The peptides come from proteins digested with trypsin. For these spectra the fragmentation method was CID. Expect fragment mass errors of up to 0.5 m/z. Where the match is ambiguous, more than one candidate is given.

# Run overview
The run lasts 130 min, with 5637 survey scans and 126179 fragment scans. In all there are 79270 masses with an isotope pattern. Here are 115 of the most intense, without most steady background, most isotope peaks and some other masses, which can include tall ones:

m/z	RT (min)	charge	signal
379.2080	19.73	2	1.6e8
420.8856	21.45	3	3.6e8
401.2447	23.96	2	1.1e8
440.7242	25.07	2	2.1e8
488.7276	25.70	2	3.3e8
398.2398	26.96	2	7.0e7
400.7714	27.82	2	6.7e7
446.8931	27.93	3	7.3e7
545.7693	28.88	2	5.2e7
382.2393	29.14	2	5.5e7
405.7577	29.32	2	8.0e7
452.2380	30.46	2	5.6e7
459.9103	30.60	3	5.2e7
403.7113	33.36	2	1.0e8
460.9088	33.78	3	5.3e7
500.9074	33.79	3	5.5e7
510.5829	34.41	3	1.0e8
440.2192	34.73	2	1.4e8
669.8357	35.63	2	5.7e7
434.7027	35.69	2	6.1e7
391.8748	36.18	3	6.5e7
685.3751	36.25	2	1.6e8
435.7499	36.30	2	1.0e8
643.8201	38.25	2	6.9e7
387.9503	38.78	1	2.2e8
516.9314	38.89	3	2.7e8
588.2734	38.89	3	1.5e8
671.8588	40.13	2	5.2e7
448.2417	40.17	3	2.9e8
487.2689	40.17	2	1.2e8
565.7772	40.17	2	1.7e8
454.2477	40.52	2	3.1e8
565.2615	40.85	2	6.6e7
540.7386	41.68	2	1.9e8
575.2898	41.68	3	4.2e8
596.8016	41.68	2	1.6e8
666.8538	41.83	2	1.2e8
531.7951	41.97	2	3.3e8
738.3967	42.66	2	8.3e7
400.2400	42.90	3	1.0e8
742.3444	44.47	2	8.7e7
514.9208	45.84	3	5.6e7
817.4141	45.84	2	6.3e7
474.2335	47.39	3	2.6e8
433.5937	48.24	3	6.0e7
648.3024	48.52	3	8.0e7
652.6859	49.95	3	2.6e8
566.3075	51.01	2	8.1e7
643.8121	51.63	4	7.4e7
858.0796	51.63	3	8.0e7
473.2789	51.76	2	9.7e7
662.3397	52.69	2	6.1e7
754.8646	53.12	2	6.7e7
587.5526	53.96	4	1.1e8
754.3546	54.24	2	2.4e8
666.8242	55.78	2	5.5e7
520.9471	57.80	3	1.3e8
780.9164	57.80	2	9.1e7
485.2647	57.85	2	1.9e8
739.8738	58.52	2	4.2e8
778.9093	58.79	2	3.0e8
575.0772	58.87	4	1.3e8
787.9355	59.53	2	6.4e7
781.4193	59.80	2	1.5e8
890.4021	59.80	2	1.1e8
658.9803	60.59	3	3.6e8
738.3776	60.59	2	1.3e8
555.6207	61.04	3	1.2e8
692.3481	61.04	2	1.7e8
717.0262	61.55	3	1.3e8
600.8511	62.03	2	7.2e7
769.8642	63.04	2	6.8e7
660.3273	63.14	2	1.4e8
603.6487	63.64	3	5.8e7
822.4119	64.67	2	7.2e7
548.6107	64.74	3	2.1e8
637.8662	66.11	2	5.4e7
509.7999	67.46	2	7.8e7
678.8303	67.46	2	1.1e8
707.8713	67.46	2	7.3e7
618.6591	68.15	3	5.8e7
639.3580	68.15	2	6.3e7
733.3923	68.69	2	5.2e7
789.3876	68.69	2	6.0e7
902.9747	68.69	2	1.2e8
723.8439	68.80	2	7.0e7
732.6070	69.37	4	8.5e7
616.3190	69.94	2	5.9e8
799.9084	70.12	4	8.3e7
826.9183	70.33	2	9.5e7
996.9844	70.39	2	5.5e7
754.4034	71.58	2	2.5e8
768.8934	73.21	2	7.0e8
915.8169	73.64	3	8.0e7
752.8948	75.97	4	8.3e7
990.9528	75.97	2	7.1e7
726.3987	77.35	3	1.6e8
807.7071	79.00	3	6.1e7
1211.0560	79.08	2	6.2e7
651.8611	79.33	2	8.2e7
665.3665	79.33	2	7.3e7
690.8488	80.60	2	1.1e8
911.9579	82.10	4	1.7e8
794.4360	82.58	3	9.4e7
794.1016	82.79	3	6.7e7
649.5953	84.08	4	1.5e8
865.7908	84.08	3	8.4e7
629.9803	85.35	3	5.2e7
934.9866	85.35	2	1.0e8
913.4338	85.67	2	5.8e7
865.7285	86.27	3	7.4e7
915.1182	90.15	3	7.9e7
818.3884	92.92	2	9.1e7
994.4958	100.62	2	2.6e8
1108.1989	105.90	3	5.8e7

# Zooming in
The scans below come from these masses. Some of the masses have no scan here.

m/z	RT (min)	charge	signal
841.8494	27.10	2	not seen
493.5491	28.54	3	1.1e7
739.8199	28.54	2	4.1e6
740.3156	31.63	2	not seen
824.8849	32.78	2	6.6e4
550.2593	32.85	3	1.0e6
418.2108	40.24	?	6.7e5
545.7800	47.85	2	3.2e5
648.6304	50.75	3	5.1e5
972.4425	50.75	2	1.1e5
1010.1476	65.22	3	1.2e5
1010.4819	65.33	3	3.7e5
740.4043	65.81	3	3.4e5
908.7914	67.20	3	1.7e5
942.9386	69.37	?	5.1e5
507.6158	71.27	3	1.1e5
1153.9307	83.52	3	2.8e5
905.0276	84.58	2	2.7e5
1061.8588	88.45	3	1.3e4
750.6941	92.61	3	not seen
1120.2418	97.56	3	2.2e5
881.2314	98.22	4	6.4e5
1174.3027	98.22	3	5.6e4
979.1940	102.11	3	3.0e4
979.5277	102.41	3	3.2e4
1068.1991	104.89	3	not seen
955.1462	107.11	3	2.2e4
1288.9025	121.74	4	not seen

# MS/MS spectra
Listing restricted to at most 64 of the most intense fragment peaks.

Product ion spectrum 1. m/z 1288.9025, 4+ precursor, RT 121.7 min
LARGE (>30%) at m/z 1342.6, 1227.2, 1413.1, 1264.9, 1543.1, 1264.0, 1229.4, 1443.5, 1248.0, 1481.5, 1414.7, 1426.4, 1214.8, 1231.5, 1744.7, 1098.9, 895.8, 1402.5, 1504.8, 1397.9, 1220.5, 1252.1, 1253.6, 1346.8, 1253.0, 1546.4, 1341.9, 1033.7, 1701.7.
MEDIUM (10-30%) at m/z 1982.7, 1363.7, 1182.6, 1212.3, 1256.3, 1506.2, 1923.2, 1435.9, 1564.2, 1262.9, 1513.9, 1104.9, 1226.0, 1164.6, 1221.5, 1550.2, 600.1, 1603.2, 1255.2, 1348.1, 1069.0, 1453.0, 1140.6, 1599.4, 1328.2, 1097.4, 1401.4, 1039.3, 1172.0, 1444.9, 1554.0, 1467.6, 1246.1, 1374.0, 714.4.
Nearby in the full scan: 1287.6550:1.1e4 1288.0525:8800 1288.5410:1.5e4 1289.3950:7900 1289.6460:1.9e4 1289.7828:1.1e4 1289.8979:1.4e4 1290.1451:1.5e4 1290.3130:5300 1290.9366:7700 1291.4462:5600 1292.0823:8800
Sequences that fit: no confident match

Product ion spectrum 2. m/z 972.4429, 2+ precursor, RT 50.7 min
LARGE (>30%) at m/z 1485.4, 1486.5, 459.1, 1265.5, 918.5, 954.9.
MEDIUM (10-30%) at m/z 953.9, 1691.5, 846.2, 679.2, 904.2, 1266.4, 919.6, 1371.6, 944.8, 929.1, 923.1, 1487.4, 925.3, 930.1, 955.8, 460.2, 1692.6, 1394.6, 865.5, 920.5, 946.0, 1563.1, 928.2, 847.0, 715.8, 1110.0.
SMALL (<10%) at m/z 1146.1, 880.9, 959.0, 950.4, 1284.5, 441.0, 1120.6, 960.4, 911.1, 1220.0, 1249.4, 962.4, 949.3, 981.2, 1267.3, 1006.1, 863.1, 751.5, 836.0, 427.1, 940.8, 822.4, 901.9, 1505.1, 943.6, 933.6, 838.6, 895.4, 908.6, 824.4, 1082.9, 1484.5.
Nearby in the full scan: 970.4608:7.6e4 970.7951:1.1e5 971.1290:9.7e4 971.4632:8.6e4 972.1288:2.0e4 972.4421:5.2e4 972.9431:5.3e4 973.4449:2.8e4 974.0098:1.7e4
Sequences that fit: {"HDPSLQ[+0.9840]PWSASYDPGSAK": "probable"}
What each peak is:
459.1 → y_5+
824.4 → y_8+
895.4 → y_9+
1265.5 → y_12+
1394.6 → y_13+
904.2 → y_17++
679.2 → b_6+
962.4 → b_8+
1485.4 → b_13+
460.2 → y_5+ iso1
1266.4 → y_12+ iso1
1486.5 → b_13+ iso1

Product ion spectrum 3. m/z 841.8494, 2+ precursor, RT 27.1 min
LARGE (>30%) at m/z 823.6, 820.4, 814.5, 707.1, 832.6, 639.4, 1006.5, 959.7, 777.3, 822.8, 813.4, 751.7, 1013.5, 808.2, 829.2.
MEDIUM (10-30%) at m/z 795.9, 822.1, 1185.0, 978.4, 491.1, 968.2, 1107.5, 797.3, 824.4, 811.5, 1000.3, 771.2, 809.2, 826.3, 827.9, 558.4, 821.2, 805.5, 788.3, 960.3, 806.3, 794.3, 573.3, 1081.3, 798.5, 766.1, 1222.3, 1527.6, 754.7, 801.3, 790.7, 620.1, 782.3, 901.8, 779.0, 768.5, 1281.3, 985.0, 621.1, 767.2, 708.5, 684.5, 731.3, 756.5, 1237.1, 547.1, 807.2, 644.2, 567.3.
Sequences that fit: {"EDSEDTGELSESQEK": "confident"}
What each peak is:
620.1 → y_5+
707.1 → y_6+
820.4 → y_7+
1006.5 → y_9+
1107.5 → y_10+
777.3 → y_14++
832.6 → parent-H2O++

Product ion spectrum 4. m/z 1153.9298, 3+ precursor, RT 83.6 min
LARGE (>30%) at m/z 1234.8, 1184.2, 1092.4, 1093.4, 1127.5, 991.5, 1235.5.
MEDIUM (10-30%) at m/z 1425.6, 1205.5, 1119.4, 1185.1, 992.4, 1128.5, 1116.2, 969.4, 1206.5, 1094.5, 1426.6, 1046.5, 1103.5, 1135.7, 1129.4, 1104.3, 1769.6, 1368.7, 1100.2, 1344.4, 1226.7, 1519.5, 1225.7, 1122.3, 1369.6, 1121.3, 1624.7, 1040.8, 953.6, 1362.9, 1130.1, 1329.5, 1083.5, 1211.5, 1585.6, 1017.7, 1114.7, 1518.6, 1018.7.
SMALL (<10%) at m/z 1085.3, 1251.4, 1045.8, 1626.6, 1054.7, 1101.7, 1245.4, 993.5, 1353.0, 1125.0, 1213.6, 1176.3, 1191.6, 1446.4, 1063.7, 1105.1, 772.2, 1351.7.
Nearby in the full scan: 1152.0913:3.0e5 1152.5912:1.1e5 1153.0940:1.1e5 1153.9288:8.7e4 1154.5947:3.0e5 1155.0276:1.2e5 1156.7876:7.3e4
Sequences that fit: {"INSQRPFNAEPPPELLTEGYITPNPIFFTR selected as M+1": "probable"}
What each peak is:
991.5 → y_8+
1092.4 → y_9+
1205.5 → y_10+
1368.7 → y_11+
1425.6 → y_12+
1054.7 → y_18++
1103.5 → y_19++
1251.4 → y_22++
1017.7 → b_18++
1127.5 → b_20++
1184.2 → b_21++
1234.8 → b_22++
1518.6 → b_27++
1225.7 → b_22-H2O++
992.4 → y_8+ iso1
1206.5 → y_10+ iso1
1369.6 → y_11+ iso1
1426.6 → y_12+ iso1

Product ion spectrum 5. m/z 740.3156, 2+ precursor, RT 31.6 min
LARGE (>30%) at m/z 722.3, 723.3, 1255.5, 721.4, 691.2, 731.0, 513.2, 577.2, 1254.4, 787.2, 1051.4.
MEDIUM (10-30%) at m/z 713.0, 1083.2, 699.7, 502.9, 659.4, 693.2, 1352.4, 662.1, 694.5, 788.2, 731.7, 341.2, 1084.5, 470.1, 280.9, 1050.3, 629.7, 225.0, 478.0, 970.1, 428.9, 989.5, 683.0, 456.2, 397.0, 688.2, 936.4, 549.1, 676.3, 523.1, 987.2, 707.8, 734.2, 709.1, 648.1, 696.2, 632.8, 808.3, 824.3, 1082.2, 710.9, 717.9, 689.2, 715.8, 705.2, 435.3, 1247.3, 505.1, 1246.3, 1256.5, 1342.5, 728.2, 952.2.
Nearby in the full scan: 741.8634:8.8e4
Sequences that fit: {"HSGDFGADAQ[+0.9840]GAMSK": "probable"}
What each peak is:
693.2 → y_7+
808.3 → y_8+
936.4 → y_10+
1083.2 → y_11+
1255.5 → y_13+
1342.5 → y_14+
225.0 → b_2+
397.0 → b_4+
787.2 → b_8+
987.2 → b_10+
1246.3 → b_13+
731.0 → parent-H2O++
788.2 → b_8+ iso1
1256.5 → y_13+ iso1

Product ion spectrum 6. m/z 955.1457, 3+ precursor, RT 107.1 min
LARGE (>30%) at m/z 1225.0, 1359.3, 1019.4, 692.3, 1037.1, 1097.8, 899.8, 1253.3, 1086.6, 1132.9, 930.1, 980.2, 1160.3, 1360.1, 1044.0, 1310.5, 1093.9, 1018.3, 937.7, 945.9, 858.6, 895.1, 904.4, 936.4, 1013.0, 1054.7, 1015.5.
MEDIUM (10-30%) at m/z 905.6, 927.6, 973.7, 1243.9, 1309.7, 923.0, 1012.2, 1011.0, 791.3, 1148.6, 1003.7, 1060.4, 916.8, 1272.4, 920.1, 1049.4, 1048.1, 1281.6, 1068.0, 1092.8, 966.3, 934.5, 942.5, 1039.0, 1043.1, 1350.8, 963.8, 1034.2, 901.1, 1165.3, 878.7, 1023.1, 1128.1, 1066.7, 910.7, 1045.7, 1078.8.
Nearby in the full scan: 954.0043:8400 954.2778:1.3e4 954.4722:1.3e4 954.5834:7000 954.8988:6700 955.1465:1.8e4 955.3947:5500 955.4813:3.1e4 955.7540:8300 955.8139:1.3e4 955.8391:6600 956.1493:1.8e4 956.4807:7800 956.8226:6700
Sequences that fit: {"VIPSHTSFLDTWEAMEDLVFEGLVK": "confident"}
What each peak is:
692.3 → y_6+
791.3 → y_7+
904.4 → y_8+
1019.4 → y_9+
1148.6 → y_10+
858.6 → b_15++
923.0 → b_16++
980.2 → b_17++
1037.1 → b_18++
1086.6 → b_19++
1160.3 → b_20++
1253.3 → b_22++
1309.7 → b_23++
1359.3 → b_24++

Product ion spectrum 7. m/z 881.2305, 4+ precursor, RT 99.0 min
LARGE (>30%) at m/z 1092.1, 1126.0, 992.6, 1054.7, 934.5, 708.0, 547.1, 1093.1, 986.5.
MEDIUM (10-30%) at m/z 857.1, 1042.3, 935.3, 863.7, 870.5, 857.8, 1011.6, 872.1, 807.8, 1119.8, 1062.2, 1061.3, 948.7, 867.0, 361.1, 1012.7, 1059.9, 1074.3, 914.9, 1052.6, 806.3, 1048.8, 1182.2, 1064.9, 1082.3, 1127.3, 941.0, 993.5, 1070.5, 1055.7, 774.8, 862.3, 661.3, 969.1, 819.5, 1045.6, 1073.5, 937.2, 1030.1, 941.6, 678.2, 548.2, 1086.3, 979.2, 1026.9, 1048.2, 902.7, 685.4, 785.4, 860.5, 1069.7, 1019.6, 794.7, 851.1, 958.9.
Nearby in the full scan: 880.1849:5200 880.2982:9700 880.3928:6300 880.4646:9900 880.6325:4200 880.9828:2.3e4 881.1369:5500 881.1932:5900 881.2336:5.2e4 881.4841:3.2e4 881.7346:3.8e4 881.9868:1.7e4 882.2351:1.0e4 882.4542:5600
Sequences that fit: {"IIAPPERKYSVWIGGSILASLSTFQQMWITK selected as M+1": "possible", "IIAPPER[+0.9840]KYSVWIGGSILASLSTFQQMWITK": "unlikely", "IIAPPERKYSVWIGGSILASLSTFQ[+0.9840]QMWITK": "unlikely"}
What each peak is, taking the likeliest candidate:
361.1 → y_3+
547.1 → y_4+
678.2 → y_5+
806.3 → y_6+
1092.1 → b_29+++
661.3 → y_5-NH3+ or b_18+++
934.5 → b_17++ or y_7+
548.2 → y_4+ iso1

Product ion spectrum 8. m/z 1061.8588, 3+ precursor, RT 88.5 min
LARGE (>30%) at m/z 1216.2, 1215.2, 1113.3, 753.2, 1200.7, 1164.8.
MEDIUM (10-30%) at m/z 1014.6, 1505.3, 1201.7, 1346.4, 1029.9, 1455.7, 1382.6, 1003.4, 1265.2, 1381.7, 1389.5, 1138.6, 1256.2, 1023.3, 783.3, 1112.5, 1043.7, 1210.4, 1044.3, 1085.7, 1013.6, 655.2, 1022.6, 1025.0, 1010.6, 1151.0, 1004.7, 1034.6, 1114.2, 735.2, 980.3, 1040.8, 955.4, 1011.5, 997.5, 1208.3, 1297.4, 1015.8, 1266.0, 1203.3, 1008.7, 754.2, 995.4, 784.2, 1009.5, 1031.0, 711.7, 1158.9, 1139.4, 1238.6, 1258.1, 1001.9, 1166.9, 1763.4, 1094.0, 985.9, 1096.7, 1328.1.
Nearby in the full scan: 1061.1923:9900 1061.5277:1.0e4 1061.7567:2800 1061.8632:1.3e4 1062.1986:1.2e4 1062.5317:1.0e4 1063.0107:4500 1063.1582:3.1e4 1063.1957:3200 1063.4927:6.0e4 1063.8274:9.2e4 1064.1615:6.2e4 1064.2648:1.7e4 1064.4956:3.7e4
Sequences that fit: {"THTQDAVPLTLGQEFSGYVQQVQYAM[+15.9949]VR selected as M+1": "likely"}
What each peak is:
655.2 → y_5+
783.3 → y_6+
1010.6 → y_8+
1138.6 → y_9+
1003.4 → y_17++
1215.2 → y_21++
753.2 → b_7+
1023.3 → b_19++
1151.0 → b_21++
1200.7 → b_22++
1346.4 → b_24++
1381.7 → b_25++
1455.7 → b_26++
1382.6 → y_11-H2O+
754.2 → b_7+ iso1
784.2 → y_6+ iso1

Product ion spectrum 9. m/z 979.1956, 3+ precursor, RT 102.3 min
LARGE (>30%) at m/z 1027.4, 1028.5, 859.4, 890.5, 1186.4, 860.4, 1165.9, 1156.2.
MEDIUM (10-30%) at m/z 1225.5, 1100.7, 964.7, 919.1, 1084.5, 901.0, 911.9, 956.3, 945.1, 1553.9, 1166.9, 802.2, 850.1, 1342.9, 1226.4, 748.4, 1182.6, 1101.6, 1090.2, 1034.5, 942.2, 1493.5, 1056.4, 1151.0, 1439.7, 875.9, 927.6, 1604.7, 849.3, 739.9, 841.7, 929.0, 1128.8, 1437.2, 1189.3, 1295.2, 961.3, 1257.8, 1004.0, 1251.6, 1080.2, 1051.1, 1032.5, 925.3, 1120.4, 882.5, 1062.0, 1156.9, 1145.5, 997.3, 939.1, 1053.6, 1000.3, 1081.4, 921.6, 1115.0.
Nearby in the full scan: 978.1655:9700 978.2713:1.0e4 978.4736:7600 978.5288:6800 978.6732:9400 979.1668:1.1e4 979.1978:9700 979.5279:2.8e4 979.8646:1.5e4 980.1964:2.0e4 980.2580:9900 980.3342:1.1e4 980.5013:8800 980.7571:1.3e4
Sequences that fit: {"FAPAEQVQGVVVTLLNLEPAPGFTANPR": "possible"}
What each peak is:
859.4 → y_8+
1225.5 → b_12+
1439.7 → b_14+
890.5 → b_17++
1027.4 → y_10+ or b_10+
860.4 → y_8+ iso1
1226.4 → b_12+ iso1

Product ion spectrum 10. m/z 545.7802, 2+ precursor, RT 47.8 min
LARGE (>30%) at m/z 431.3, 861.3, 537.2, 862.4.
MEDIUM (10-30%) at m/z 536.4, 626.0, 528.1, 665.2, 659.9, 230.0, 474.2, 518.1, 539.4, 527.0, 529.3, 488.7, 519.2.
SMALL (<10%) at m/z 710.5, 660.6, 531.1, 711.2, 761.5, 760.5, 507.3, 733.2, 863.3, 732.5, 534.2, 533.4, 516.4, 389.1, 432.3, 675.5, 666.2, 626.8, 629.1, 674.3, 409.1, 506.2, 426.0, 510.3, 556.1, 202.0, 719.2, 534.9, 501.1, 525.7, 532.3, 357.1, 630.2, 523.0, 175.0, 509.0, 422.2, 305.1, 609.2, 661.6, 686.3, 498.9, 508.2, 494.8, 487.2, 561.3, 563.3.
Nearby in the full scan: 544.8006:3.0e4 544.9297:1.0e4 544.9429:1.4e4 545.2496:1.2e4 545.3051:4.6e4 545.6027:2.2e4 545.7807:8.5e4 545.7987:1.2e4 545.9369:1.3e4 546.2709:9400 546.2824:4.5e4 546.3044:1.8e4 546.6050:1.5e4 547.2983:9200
Sequences that fit: {"NDPVFETLR": "confident"}
What each peak is:
175.0 → y_1+
389.1 → y_3+
518.1 → y_4+
665.2 → y_5+
861.3 → y_7+
431.3 → y_7++
488.7 → y_8++
230.0 → b_2+
426.0 → b_4+
409.1 → b_4-NH3+
556.1 → b_5-NH3+
202.0 → a_2+
536.4 → parent-H2O++
666.2 → y_5+ iso1
862.4 → y_7+ iso1

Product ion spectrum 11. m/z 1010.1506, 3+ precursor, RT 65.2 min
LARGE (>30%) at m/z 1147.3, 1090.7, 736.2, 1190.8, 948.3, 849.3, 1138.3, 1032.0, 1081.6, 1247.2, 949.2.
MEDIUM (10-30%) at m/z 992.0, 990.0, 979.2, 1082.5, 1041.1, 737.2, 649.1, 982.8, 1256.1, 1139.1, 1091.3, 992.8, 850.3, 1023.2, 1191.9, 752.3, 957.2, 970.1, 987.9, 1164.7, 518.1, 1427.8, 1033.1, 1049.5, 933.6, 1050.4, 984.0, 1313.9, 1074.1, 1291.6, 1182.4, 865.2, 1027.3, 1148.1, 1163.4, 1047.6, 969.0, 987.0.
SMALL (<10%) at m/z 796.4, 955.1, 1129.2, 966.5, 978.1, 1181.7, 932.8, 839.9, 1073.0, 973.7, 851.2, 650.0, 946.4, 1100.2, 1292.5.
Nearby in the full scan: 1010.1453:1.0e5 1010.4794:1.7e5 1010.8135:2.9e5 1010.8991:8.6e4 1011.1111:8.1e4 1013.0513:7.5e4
Sequences that fit: {"HLNEEELGQLQTQASDTSVVLSMDNNR": "confident"}
What each peak is:
518.1 → y_4+
649.1 → y_5+
736.2 → y_6+
849.3 → y_7+
948.3 → y_8+
1047.6 → y_9+
933.6 → y_17++
990.0 → y_18++
752.3 → b_6+
865.2 → b_7+
1163.4 → b_10+
1291.6 → b_11+
796.4 → b_14++
839.9 → b_15++
1041.1 → b_19++
1090.7 → b_20++
1147.3 → b_21++
1190.8 → b_22++
1256.1 → b_23++
1313.9 → b_24++
1427.8 → b_26++
1032.0 → b_19-H2O++
1081.6 → b_20-H2O++
1181.7 → b_22-H2O++
1247.2 → b_23-H2O++
650.0 → y_5+ iso1
737.2 → y_6+ iso1
850.3 → y_7+ iso1
949.2 → y_8+ iso1
1292.5 → b_11+ iso1

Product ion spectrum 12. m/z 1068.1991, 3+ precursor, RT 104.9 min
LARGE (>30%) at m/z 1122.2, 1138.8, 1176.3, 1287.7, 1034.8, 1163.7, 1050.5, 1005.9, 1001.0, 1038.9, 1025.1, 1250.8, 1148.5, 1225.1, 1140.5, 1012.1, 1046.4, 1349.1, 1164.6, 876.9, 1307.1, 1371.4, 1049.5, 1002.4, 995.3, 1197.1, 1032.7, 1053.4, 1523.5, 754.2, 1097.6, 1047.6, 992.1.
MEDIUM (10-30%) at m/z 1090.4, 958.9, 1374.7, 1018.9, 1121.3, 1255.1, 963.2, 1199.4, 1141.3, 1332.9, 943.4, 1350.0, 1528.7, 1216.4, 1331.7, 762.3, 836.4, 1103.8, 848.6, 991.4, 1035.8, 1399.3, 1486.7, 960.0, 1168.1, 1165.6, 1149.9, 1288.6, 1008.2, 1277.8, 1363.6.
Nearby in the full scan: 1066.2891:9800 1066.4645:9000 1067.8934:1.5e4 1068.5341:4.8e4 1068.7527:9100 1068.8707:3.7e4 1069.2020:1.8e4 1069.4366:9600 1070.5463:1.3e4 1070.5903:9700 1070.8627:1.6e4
Sequences that fit: {"LVGVGPEALGLQEFLDGGYFSGELYLDESK": "possible"}
What each peak is:
754.2 → y_6+
1053.4 → y_9+
1140.5 → y_10+
1287.7 → y_11+
1034.8 → y_18++
836.4 → b_9+
762.3 → b_15++
848.6 → b_17++
876.9 → b_18++
958.9 → b_19++
1225.1 → b_24++
1307.1 → b_25++
1363.6 → b_26++
1528.7 → b_29++
1216.4 → b_24-H2O++
1288.6 → y_11+ iso1

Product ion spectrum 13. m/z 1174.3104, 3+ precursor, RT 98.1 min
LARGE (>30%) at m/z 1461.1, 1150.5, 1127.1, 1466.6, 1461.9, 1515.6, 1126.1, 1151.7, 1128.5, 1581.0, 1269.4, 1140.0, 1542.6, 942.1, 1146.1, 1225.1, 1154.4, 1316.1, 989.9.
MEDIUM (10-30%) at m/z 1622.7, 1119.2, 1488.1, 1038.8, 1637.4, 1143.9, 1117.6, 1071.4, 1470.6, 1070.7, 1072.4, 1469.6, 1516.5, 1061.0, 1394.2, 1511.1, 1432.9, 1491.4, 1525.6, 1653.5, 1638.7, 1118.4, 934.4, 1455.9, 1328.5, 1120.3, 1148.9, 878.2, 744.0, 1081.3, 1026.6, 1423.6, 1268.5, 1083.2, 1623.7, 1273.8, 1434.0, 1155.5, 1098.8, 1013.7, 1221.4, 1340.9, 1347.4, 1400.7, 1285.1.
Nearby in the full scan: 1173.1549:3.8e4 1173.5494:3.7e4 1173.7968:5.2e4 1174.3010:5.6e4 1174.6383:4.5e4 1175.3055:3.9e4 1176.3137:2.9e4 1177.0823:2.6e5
Sequences that fit: {"IIAPPERKYSVWIGGSILASLSTFQQMWITK": "probable"}
What each peak is:
934.4 → y_7+
1269.4 → y_10+
1469.6 → y_12+
1515.6 → y_26++
878.2 → b_16++
1026.6 → b_19++
1127.1 → b_21++
1488.1 → b_27++
1581.0 → b_28++
1637.4 → b_29++
1470.6 → y_12+ iso1

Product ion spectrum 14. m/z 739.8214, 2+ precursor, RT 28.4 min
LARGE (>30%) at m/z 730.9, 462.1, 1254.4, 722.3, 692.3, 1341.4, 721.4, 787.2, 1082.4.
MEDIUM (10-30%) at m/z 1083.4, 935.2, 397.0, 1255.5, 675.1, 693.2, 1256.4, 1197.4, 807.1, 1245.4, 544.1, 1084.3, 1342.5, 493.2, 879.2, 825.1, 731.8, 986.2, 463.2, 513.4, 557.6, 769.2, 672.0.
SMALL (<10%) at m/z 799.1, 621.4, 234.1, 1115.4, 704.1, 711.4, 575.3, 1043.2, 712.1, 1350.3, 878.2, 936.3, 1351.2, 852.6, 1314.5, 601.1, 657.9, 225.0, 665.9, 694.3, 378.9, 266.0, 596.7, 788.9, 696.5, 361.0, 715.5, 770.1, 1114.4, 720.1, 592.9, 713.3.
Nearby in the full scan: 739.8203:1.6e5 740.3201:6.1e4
Relative to scan 5, the neutral mass is about 0.99 Da lighter. Shared peaks include that scan's b_2+, b_4+ and b_8+.
Sequences that fit: {"HSGDFGADAQGAMSK": "confident"}
What each peak is:
234.1 → y_2+
493.2 → y_5+
621.4 → y_6+
692.3 → y_7+
807.1 → y_8+
878.2 → y_9+
935.2 → y_10+
1082.4 → y_11+
1197.4 → y_12+
1254.4 → y_13+
1341.4 → y_14+
225.0 → b_2+
397.0 → b_4+
544.1 → b_5+
601.1 → b_6+
787.2 → b_8+
986.2 → b_10+
1043.2 → b_11+
1114.4 → b_12+
557.6 → b_12++
1245.4 → b_13+
675.1 → y_7-NH3+
769.2 → b_8-H2O+
1314.5 → b_14-H2O+
730.9 → parent-H2O++
693.2 → y_7+ iso1
770.1 → b_8-H2O+ iso1
936.3 → y_10+ iso1
1083.4 → y_11+ iso1
1255.5 → y_13+ iso1
1342.5 → y_14+ iso1

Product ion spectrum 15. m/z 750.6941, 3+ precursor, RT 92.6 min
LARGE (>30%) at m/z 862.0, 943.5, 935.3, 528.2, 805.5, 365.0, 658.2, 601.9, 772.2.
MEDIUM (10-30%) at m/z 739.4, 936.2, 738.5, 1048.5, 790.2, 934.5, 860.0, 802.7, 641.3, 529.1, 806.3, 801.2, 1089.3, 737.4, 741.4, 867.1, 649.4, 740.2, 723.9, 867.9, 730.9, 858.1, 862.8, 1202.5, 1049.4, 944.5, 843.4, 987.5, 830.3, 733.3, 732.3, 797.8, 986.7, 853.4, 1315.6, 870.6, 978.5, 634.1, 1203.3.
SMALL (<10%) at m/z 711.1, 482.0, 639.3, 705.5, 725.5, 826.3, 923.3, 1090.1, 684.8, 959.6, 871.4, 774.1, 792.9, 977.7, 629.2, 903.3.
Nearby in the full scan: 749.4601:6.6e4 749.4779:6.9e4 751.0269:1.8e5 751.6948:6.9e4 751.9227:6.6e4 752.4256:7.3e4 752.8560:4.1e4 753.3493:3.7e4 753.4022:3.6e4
Sequences that fit: {"ETSSLQEQADILYMLYSMK": "confident"}
What each peak is:
365.0 → y_3+
528.2 → y_4+
641.3 → y_5+
772.2 → y_6+
935.3 → y_7+
1048.5 → y_8+
738.5 → y_12++
802.7 → y_13++
867.1 → y_14++
923.3 → y_15++
903.3 → b_8+
1089.3 → b_10+
1202.5 → b_11+
601.9 → b_11++
1315.6 → b_12+
658.2 → b_12++
805.5 → b_14++
862.0 → b_15++
943.5 → b_16++
629.2 → b_6-NH3+
649.4 → b_12-H2O++
730.9 → b_13-H2O++
934.5 → b_16-H2O++
529.1 → y_4+ iso1
936.2 → y_7+ iso1
1049.4 → y_8+ iso1
1090.1 → b_10+ iso1
1203.3 → b_11+ iso1

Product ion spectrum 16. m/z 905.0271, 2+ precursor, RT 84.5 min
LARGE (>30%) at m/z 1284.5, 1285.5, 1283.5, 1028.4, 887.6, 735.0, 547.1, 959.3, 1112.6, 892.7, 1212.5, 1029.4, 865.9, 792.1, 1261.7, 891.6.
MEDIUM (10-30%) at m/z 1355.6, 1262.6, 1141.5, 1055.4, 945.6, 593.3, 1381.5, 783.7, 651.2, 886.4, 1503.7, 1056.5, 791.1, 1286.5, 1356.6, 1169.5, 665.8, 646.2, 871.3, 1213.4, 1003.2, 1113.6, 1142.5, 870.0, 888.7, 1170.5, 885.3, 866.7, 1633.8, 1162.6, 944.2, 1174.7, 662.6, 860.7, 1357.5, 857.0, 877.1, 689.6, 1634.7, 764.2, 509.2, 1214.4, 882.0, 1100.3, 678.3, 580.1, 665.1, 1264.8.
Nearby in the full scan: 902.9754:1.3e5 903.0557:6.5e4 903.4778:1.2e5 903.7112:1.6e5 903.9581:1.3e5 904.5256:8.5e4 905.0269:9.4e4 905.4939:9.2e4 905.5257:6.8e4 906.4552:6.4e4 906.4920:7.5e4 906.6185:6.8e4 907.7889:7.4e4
Sequences that fit: {"LIILAN[+0.9840]GGPQALVQIMR selected as M+1": "probable"}
What each peak is:
547.1 → y_4+
646.2 → y_5+
1055.4 → y_9+
1112.6 → y_10+
1169.5 → y_11+
1284.5 → y_12+
1355.6 → y_13+
735.0 → y_14++
1162.6 → b_12+
1261.7 → b_13+
1633.8 → b_16+
678.3 → b_7-H2O+ or y_13++
1113.6 → y_10+ iso1
1170.5 → y_11+ iso1
1262.6 → b_13+ iso1
1285.5 → y_12+ iso1
1356.6 → y_13+ iso1
1634.7 → b_16+ iso1

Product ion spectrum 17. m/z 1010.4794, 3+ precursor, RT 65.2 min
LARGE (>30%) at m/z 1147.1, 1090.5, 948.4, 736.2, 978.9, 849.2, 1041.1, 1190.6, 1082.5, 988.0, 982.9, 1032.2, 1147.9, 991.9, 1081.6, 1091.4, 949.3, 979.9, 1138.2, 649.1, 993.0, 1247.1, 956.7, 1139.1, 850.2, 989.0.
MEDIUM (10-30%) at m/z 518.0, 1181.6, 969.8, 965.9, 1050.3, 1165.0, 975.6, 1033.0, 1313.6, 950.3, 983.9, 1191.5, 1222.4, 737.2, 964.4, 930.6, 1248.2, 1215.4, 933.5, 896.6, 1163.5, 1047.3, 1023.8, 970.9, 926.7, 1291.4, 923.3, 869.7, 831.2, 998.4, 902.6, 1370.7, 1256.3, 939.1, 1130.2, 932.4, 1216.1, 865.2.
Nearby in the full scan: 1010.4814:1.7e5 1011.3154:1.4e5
Sequences that fit: {"HLNEEELGQLQTQASDTSVVLSMDNNR selected as M+1": "probable"}
What each peak is:
518.0 → y_4+
649.1 → y_5+
736.2 → y_6+
849.2 → y_7+
948.4 → y_8+
1047.3 → y_9+
869.7 → y_16++
933.5 → y_17++
1082.5 → y_20++
865.2 → b_7+
1050.3 → b_9+
1163.5 → b_10+
1291.4 → b_11+
991.9 → b_18++
1041.1 → b_19++
1090.5 → b_20++
1147.1 → b_21++
1190.6 → b_22++
1256.3 → b_23++
1313.6 → b_24++
1370.7 → b_25++
1181.6 → b_22-H2O++
737.2 → y_6+ iso1
850.2 → y_7+ iso1
949.3 → y_8+ iso1

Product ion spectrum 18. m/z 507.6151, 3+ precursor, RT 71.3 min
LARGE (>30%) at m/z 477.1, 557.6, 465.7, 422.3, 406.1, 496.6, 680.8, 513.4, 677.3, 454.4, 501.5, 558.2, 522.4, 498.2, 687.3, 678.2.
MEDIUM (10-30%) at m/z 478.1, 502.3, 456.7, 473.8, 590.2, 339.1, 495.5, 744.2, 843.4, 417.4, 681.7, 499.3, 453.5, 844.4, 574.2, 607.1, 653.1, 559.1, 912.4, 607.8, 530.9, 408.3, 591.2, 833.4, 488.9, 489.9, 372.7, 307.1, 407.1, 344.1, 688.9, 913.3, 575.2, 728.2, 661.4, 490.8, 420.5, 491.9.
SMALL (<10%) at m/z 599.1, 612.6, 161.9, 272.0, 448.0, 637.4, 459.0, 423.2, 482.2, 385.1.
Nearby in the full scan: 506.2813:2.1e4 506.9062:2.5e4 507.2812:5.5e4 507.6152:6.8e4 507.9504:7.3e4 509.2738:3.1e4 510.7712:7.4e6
Sequences that fit: {"FGANAILGVSLAVC[+57.0215]K selected as M+1": "probable", "IQVHPTASRTGTPR": "unlikely"}
What each peak is, taking the likeliest candidate:
307.1 → y_2+
406.1 → y_3+
477.1 → y_4+
590.2 → y_5+
677.3 → y_6+
339.1 → y_6++
833.4 → y_8+
417.4 → y_8++
473.8 → y_9++
574.2 → b_6+
344.1 → b_7++
372.7 → b_8++
843.4 → b_9+
422.3 → b_9++
465.7 → b_10++
522.4 → b_11++
557.6 → b_12++
607.8 → b_13++
912.4 → b_10-H2O+
513.4 → b_11-H2O++
687.3 → b_7+ or b_14++
501.5 → parent-H2O+++
407.1 → y_3+ iso1
478.1 → y_4+ iso1
913.3 → b_10-H2O+ iso1

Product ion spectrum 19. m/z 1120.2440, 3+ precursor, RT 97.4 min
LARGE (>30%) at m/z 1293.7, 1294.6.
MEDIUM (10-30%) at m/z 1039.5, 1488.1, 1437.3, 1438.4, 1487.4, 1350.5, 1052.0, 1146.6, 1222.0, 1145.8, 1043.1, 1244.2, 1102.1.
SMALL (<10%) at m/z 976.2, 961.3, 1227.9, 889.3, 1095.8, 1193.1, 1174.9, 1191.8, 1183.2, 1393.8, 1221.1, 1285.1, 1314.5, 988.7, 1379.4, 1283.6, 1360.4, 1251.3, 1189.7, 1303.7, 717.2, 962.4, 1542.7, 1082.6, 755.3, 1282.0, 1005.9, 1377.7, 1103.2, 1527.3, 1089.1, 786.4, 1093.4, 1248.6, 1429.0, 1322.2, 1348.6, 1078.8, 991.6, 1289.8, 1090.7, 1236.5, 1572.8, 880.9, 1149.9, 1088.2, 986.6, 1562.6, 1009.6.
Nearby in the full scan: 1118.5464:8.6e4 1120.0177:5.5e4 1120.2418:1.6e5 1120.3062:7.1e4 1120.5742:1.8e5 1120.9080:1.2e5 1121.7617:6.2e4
Sequences that fit: {"LTGLTSSIPDMILGHLFSQEELSGN[+0.9840]SELIQK": "likely", "LTGLTSSIPDMILGHLFSQEELSGNSELIQ[+0.9840]K": "unlikely", "LTGLTSSIPDMILGHLFSQ[+0.9840]EELSGNSELIQK": "unlikely"}
What each peak is, taking the likeliest candidate:
889.3 → y_8+
1562.6 → y_14+
1293.7 → y_23++
1350.5 → y_24++
1393.8 → y_25++
1437.3 → y_26++
1488.1 → y_27++
1572.8 → y_29++
1542.7 → b_29++
1183.2 → b_22-H2O++

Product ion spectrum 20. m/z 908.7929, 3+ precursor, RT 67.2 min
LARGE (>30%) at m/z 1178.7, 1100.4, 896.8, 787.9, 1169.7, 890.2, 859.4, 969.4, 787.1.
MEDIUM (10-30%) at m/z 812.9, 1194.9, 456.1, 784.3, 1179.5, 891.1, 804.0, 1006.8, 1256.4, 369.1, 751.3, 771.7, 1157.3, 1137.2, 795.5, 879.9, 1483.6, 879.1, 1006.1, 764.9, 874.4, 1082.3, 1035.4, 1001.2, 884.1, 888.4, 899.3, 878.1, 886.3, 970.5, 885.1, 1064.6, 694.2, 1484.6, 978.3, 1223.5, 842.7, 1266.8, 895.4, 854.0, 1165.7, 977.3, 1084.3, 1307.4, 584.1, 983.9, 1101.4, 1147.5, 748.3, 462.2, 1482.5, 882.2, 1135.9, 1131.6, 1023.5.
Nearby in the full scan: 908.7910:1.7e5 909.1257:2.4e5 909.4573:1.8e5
Sequences that fit: {"VASSSQELAQVGPAAMLN[+0.9840]GQSLQSPPR": "possible", "VASSSQELAQVGPAAMLNGQ[+0.9840]SLQSPPR": "unlikely"}
What each peak is, taking the likeliest candidate:
369.1 → y_3+
456.1 → y_4+
584.1 → y_5+
784.3 → y_7+
969.4 → y_9+
1084.3 → y_10+
812.9 → y_16++
1147.5 → y_22++
1001.2 → b_10+
1100.4 → b_11+
1178.7 → b_24++
895.4 → y_8-NH3+
1179.5 → y_11-H2O+
804.0 → y_16-H2O++
1169.7 → b_24-H2O++
970.5 → y_9+ iso1
1101.4 → b_11+ iso1

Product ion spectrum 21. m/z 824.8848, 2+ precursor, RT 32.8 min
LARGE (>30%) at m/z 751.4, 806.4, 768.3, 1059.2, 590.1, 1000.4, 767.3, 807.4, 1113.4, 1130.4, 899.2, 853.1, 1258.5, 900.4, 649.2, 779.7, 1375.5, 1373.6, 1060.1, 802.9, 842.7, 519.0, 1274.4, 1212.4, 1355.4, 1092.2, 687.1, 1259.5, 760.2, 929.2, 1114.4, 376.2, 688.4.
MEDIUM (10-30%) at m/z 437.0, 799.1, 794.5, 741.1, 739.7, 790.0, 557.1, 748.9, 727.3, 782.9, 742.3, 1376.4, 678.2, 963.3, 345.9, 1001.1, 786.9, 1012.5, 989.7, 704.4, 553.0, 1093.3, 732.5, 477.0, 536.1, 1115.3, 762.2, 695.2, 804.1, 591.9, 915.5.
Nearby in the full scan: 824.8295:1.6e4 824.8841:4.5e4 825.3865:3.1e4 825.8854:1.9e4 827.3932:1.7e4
Sequences that fit: {"IC[+57.0215]YVITHGDAKDQE": "confident"}
What each peak is:
519.0 → y_4+
590.1 → y_5+
762.2 → y_7+
899.2 → y_8+
1000.4 → y_9+
1113.4 → y_10+
557.1 → y_10++
1212.4 → y_11+
1375.5 → y_12+
688.4 → y_12++
768.3 → y_13++
437.0 → b_3+
536.1 → b_4+
649.2 → b_5+
1059.2 → b_9+
1130.4 → b_10+
1258.5 → b_11+
1373.6 → b_12+
751.4 → b_13++
1060.1 → b_9+ iso1
1114.4 → y_10+ iso1
1259.5 → b_11+ iso1
1376.4 → y_12+ iso1

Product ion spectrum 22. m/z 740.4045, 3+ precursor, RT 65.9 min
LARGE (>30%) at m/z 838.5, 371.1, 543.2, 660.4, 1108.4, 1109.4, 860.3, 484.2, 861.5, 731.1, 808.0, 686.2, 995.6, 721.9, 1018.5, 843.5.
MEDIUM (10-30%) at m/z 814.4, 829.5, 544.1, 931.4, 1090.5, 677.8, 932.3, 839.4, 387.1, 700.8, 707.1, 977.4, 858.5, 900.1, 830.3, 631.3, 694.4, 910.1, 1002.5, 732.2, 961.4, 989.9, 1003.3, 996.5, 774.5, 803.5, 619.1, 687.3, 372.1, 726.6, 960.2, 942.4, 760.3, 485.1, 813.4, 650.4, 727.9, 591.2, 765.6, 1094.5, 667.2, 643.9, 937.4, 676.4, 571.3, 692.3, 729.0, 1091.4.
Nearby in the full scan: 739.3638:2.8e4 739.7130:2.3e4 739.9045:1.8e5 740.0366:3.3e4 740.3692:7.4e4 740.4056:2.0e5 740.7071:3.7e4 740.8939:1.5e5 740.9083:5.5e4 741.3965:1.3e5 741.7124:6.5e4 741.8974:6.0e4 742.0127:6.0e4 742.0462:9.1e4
Sequences that fit: {"WEGVLREIAYAAGATFLPVR": "probable"}
What each peak is:
371.1 → y_3+
484.2 → y_4+
631.3 → y_5+
803.5 → y_7+
860.3 → y_8+
931.4 → y_9+
1002.5 → y_10+
619.1 → y_12++
372.1 → y_3+ iso1
485.1 → y_4+ iso1

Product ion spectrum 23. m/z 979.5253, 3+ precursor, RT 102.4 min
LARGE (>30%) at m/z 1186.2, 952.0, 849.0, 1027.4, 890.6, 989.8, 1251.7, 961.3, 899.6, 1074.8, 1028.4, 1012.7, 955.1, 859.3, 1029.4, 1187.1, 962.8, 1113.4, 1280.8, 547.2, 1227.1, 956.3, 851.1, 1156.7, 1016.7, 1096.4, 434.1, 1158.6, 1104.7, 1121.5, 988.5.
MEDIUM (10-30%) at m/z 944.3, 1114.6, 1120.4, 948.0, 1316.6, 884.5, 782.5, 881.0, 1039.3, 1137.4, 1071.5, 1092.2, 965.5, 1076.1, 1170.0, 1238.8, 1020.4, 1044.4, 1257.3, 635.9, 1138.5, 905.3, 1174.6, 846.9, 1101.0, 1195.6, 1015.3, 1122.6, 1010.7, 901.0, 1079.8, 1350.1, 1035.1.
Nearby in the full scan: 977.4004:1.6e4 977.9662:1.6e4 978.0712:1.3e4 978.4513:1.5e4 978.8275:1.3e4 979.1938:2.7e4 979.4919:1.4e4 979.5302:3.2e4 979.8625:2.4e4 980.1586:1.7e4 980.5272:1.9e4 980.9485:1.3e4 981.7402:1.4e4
Sequences that fit: {"FAPAEQVQGVVVTLLNLEPAPGFTANPR selected as M+1": "unlikely", "FAPAEQ[+0.9840]VQGVVVTLLNLEPAPGFTANPR": "unlikely", "FAPAEQVQ[+0.9840]GVVVTLLNLEPAPGFTANPR": "unlikely"}
What each peak is, taking the likeliest candidate:
859.3 → y_8+
1156.7 → y_11+
905.3 → y_17++
890.6 → b_17++
1039.3 → b_20++
846.9 → y_16-H2O++
955.1 → y_18++ or b_18++
1027.4 → y_10+ or b_10+

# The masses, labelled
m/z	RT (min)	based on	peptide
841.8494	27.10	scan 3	EDSEDTGELSESQEK
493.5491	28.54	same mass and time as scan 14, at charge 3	HSGDFGADAQGAMSK
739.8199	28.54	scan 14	HSGDFGADAQGAMSK
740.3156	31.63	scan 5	HSGDFGADAQ[+0.9840]GAMSK
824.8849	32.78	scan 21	IC[+57.0215]YVITHGDAKDQE
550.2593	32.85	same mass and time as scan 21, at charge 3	IC[+57.0215]YVITHGDAKDQE
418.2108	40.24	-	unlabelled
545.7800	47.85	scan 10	NDPVFETLR
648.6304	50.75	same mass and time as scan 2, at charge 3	HDPSLQ[+0.9840]PWSASYDPGSAK
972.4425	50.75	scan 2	HDPSLQ[+0.9840]PWSASYDPGSAK
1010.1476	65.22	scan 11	HLNEEELGQLQTQASDTSVVLSMDNNR
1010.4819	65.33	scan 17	HLNEEELGQLQTQASDTSVVLSMDNNR selected as M+1
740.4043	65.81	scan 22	WEGVLREIAYAAGATFLPVR
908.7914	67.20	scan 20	VASSSQELAQVGPAAMLN[+0.9840]GQSLQSPPR (only a guess)
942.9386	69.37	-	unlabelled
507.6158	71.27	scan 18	FGANAILGVSLAVC[+57.0215]K selected as M+1
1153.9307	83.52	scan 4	INSQRPFNAEPPPELLTEGYITPNPIFFTR selected as M+1
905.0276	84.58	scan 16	LIILAN[+0.9840]GGPQALVQIMR selected as M+1
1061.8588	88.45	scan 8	THTQDAVPLTLGQEFSGYVQQVQYAM[+15.9949]VR selected as M+1 (uncertain)
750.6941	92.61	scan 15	ETSSLQEQADILYMLYSMK
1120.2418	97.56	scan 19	LTGLTSSIPDMILGHLFSQEELSGN[+0.9840]SELIQK (site uncertain)
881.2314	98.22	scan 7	IIAPPERKYSVWIGGSILASLSTFQQMWITK selected as M+1 (uncertain)
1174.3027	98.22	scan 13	IIAPPERKYSVWIGGSILASLSTFQQMWITK
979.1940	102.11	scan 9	FAPAEQVQGVVVTLLNLEPAPGFTANPR (uncertain)
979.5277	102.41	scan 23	FAPAEQVQGVVVTLLNLEPAPGFTANPR selected as M+1 (only a guess)
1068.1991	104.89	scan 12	LVGVGPEALGLQEFLDGGYFSGELYLDESK (uncertain)
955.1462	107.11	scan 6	VIPSHTSFLDTWEAMEDLVFEGLVK
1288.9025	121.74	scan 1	unlabelled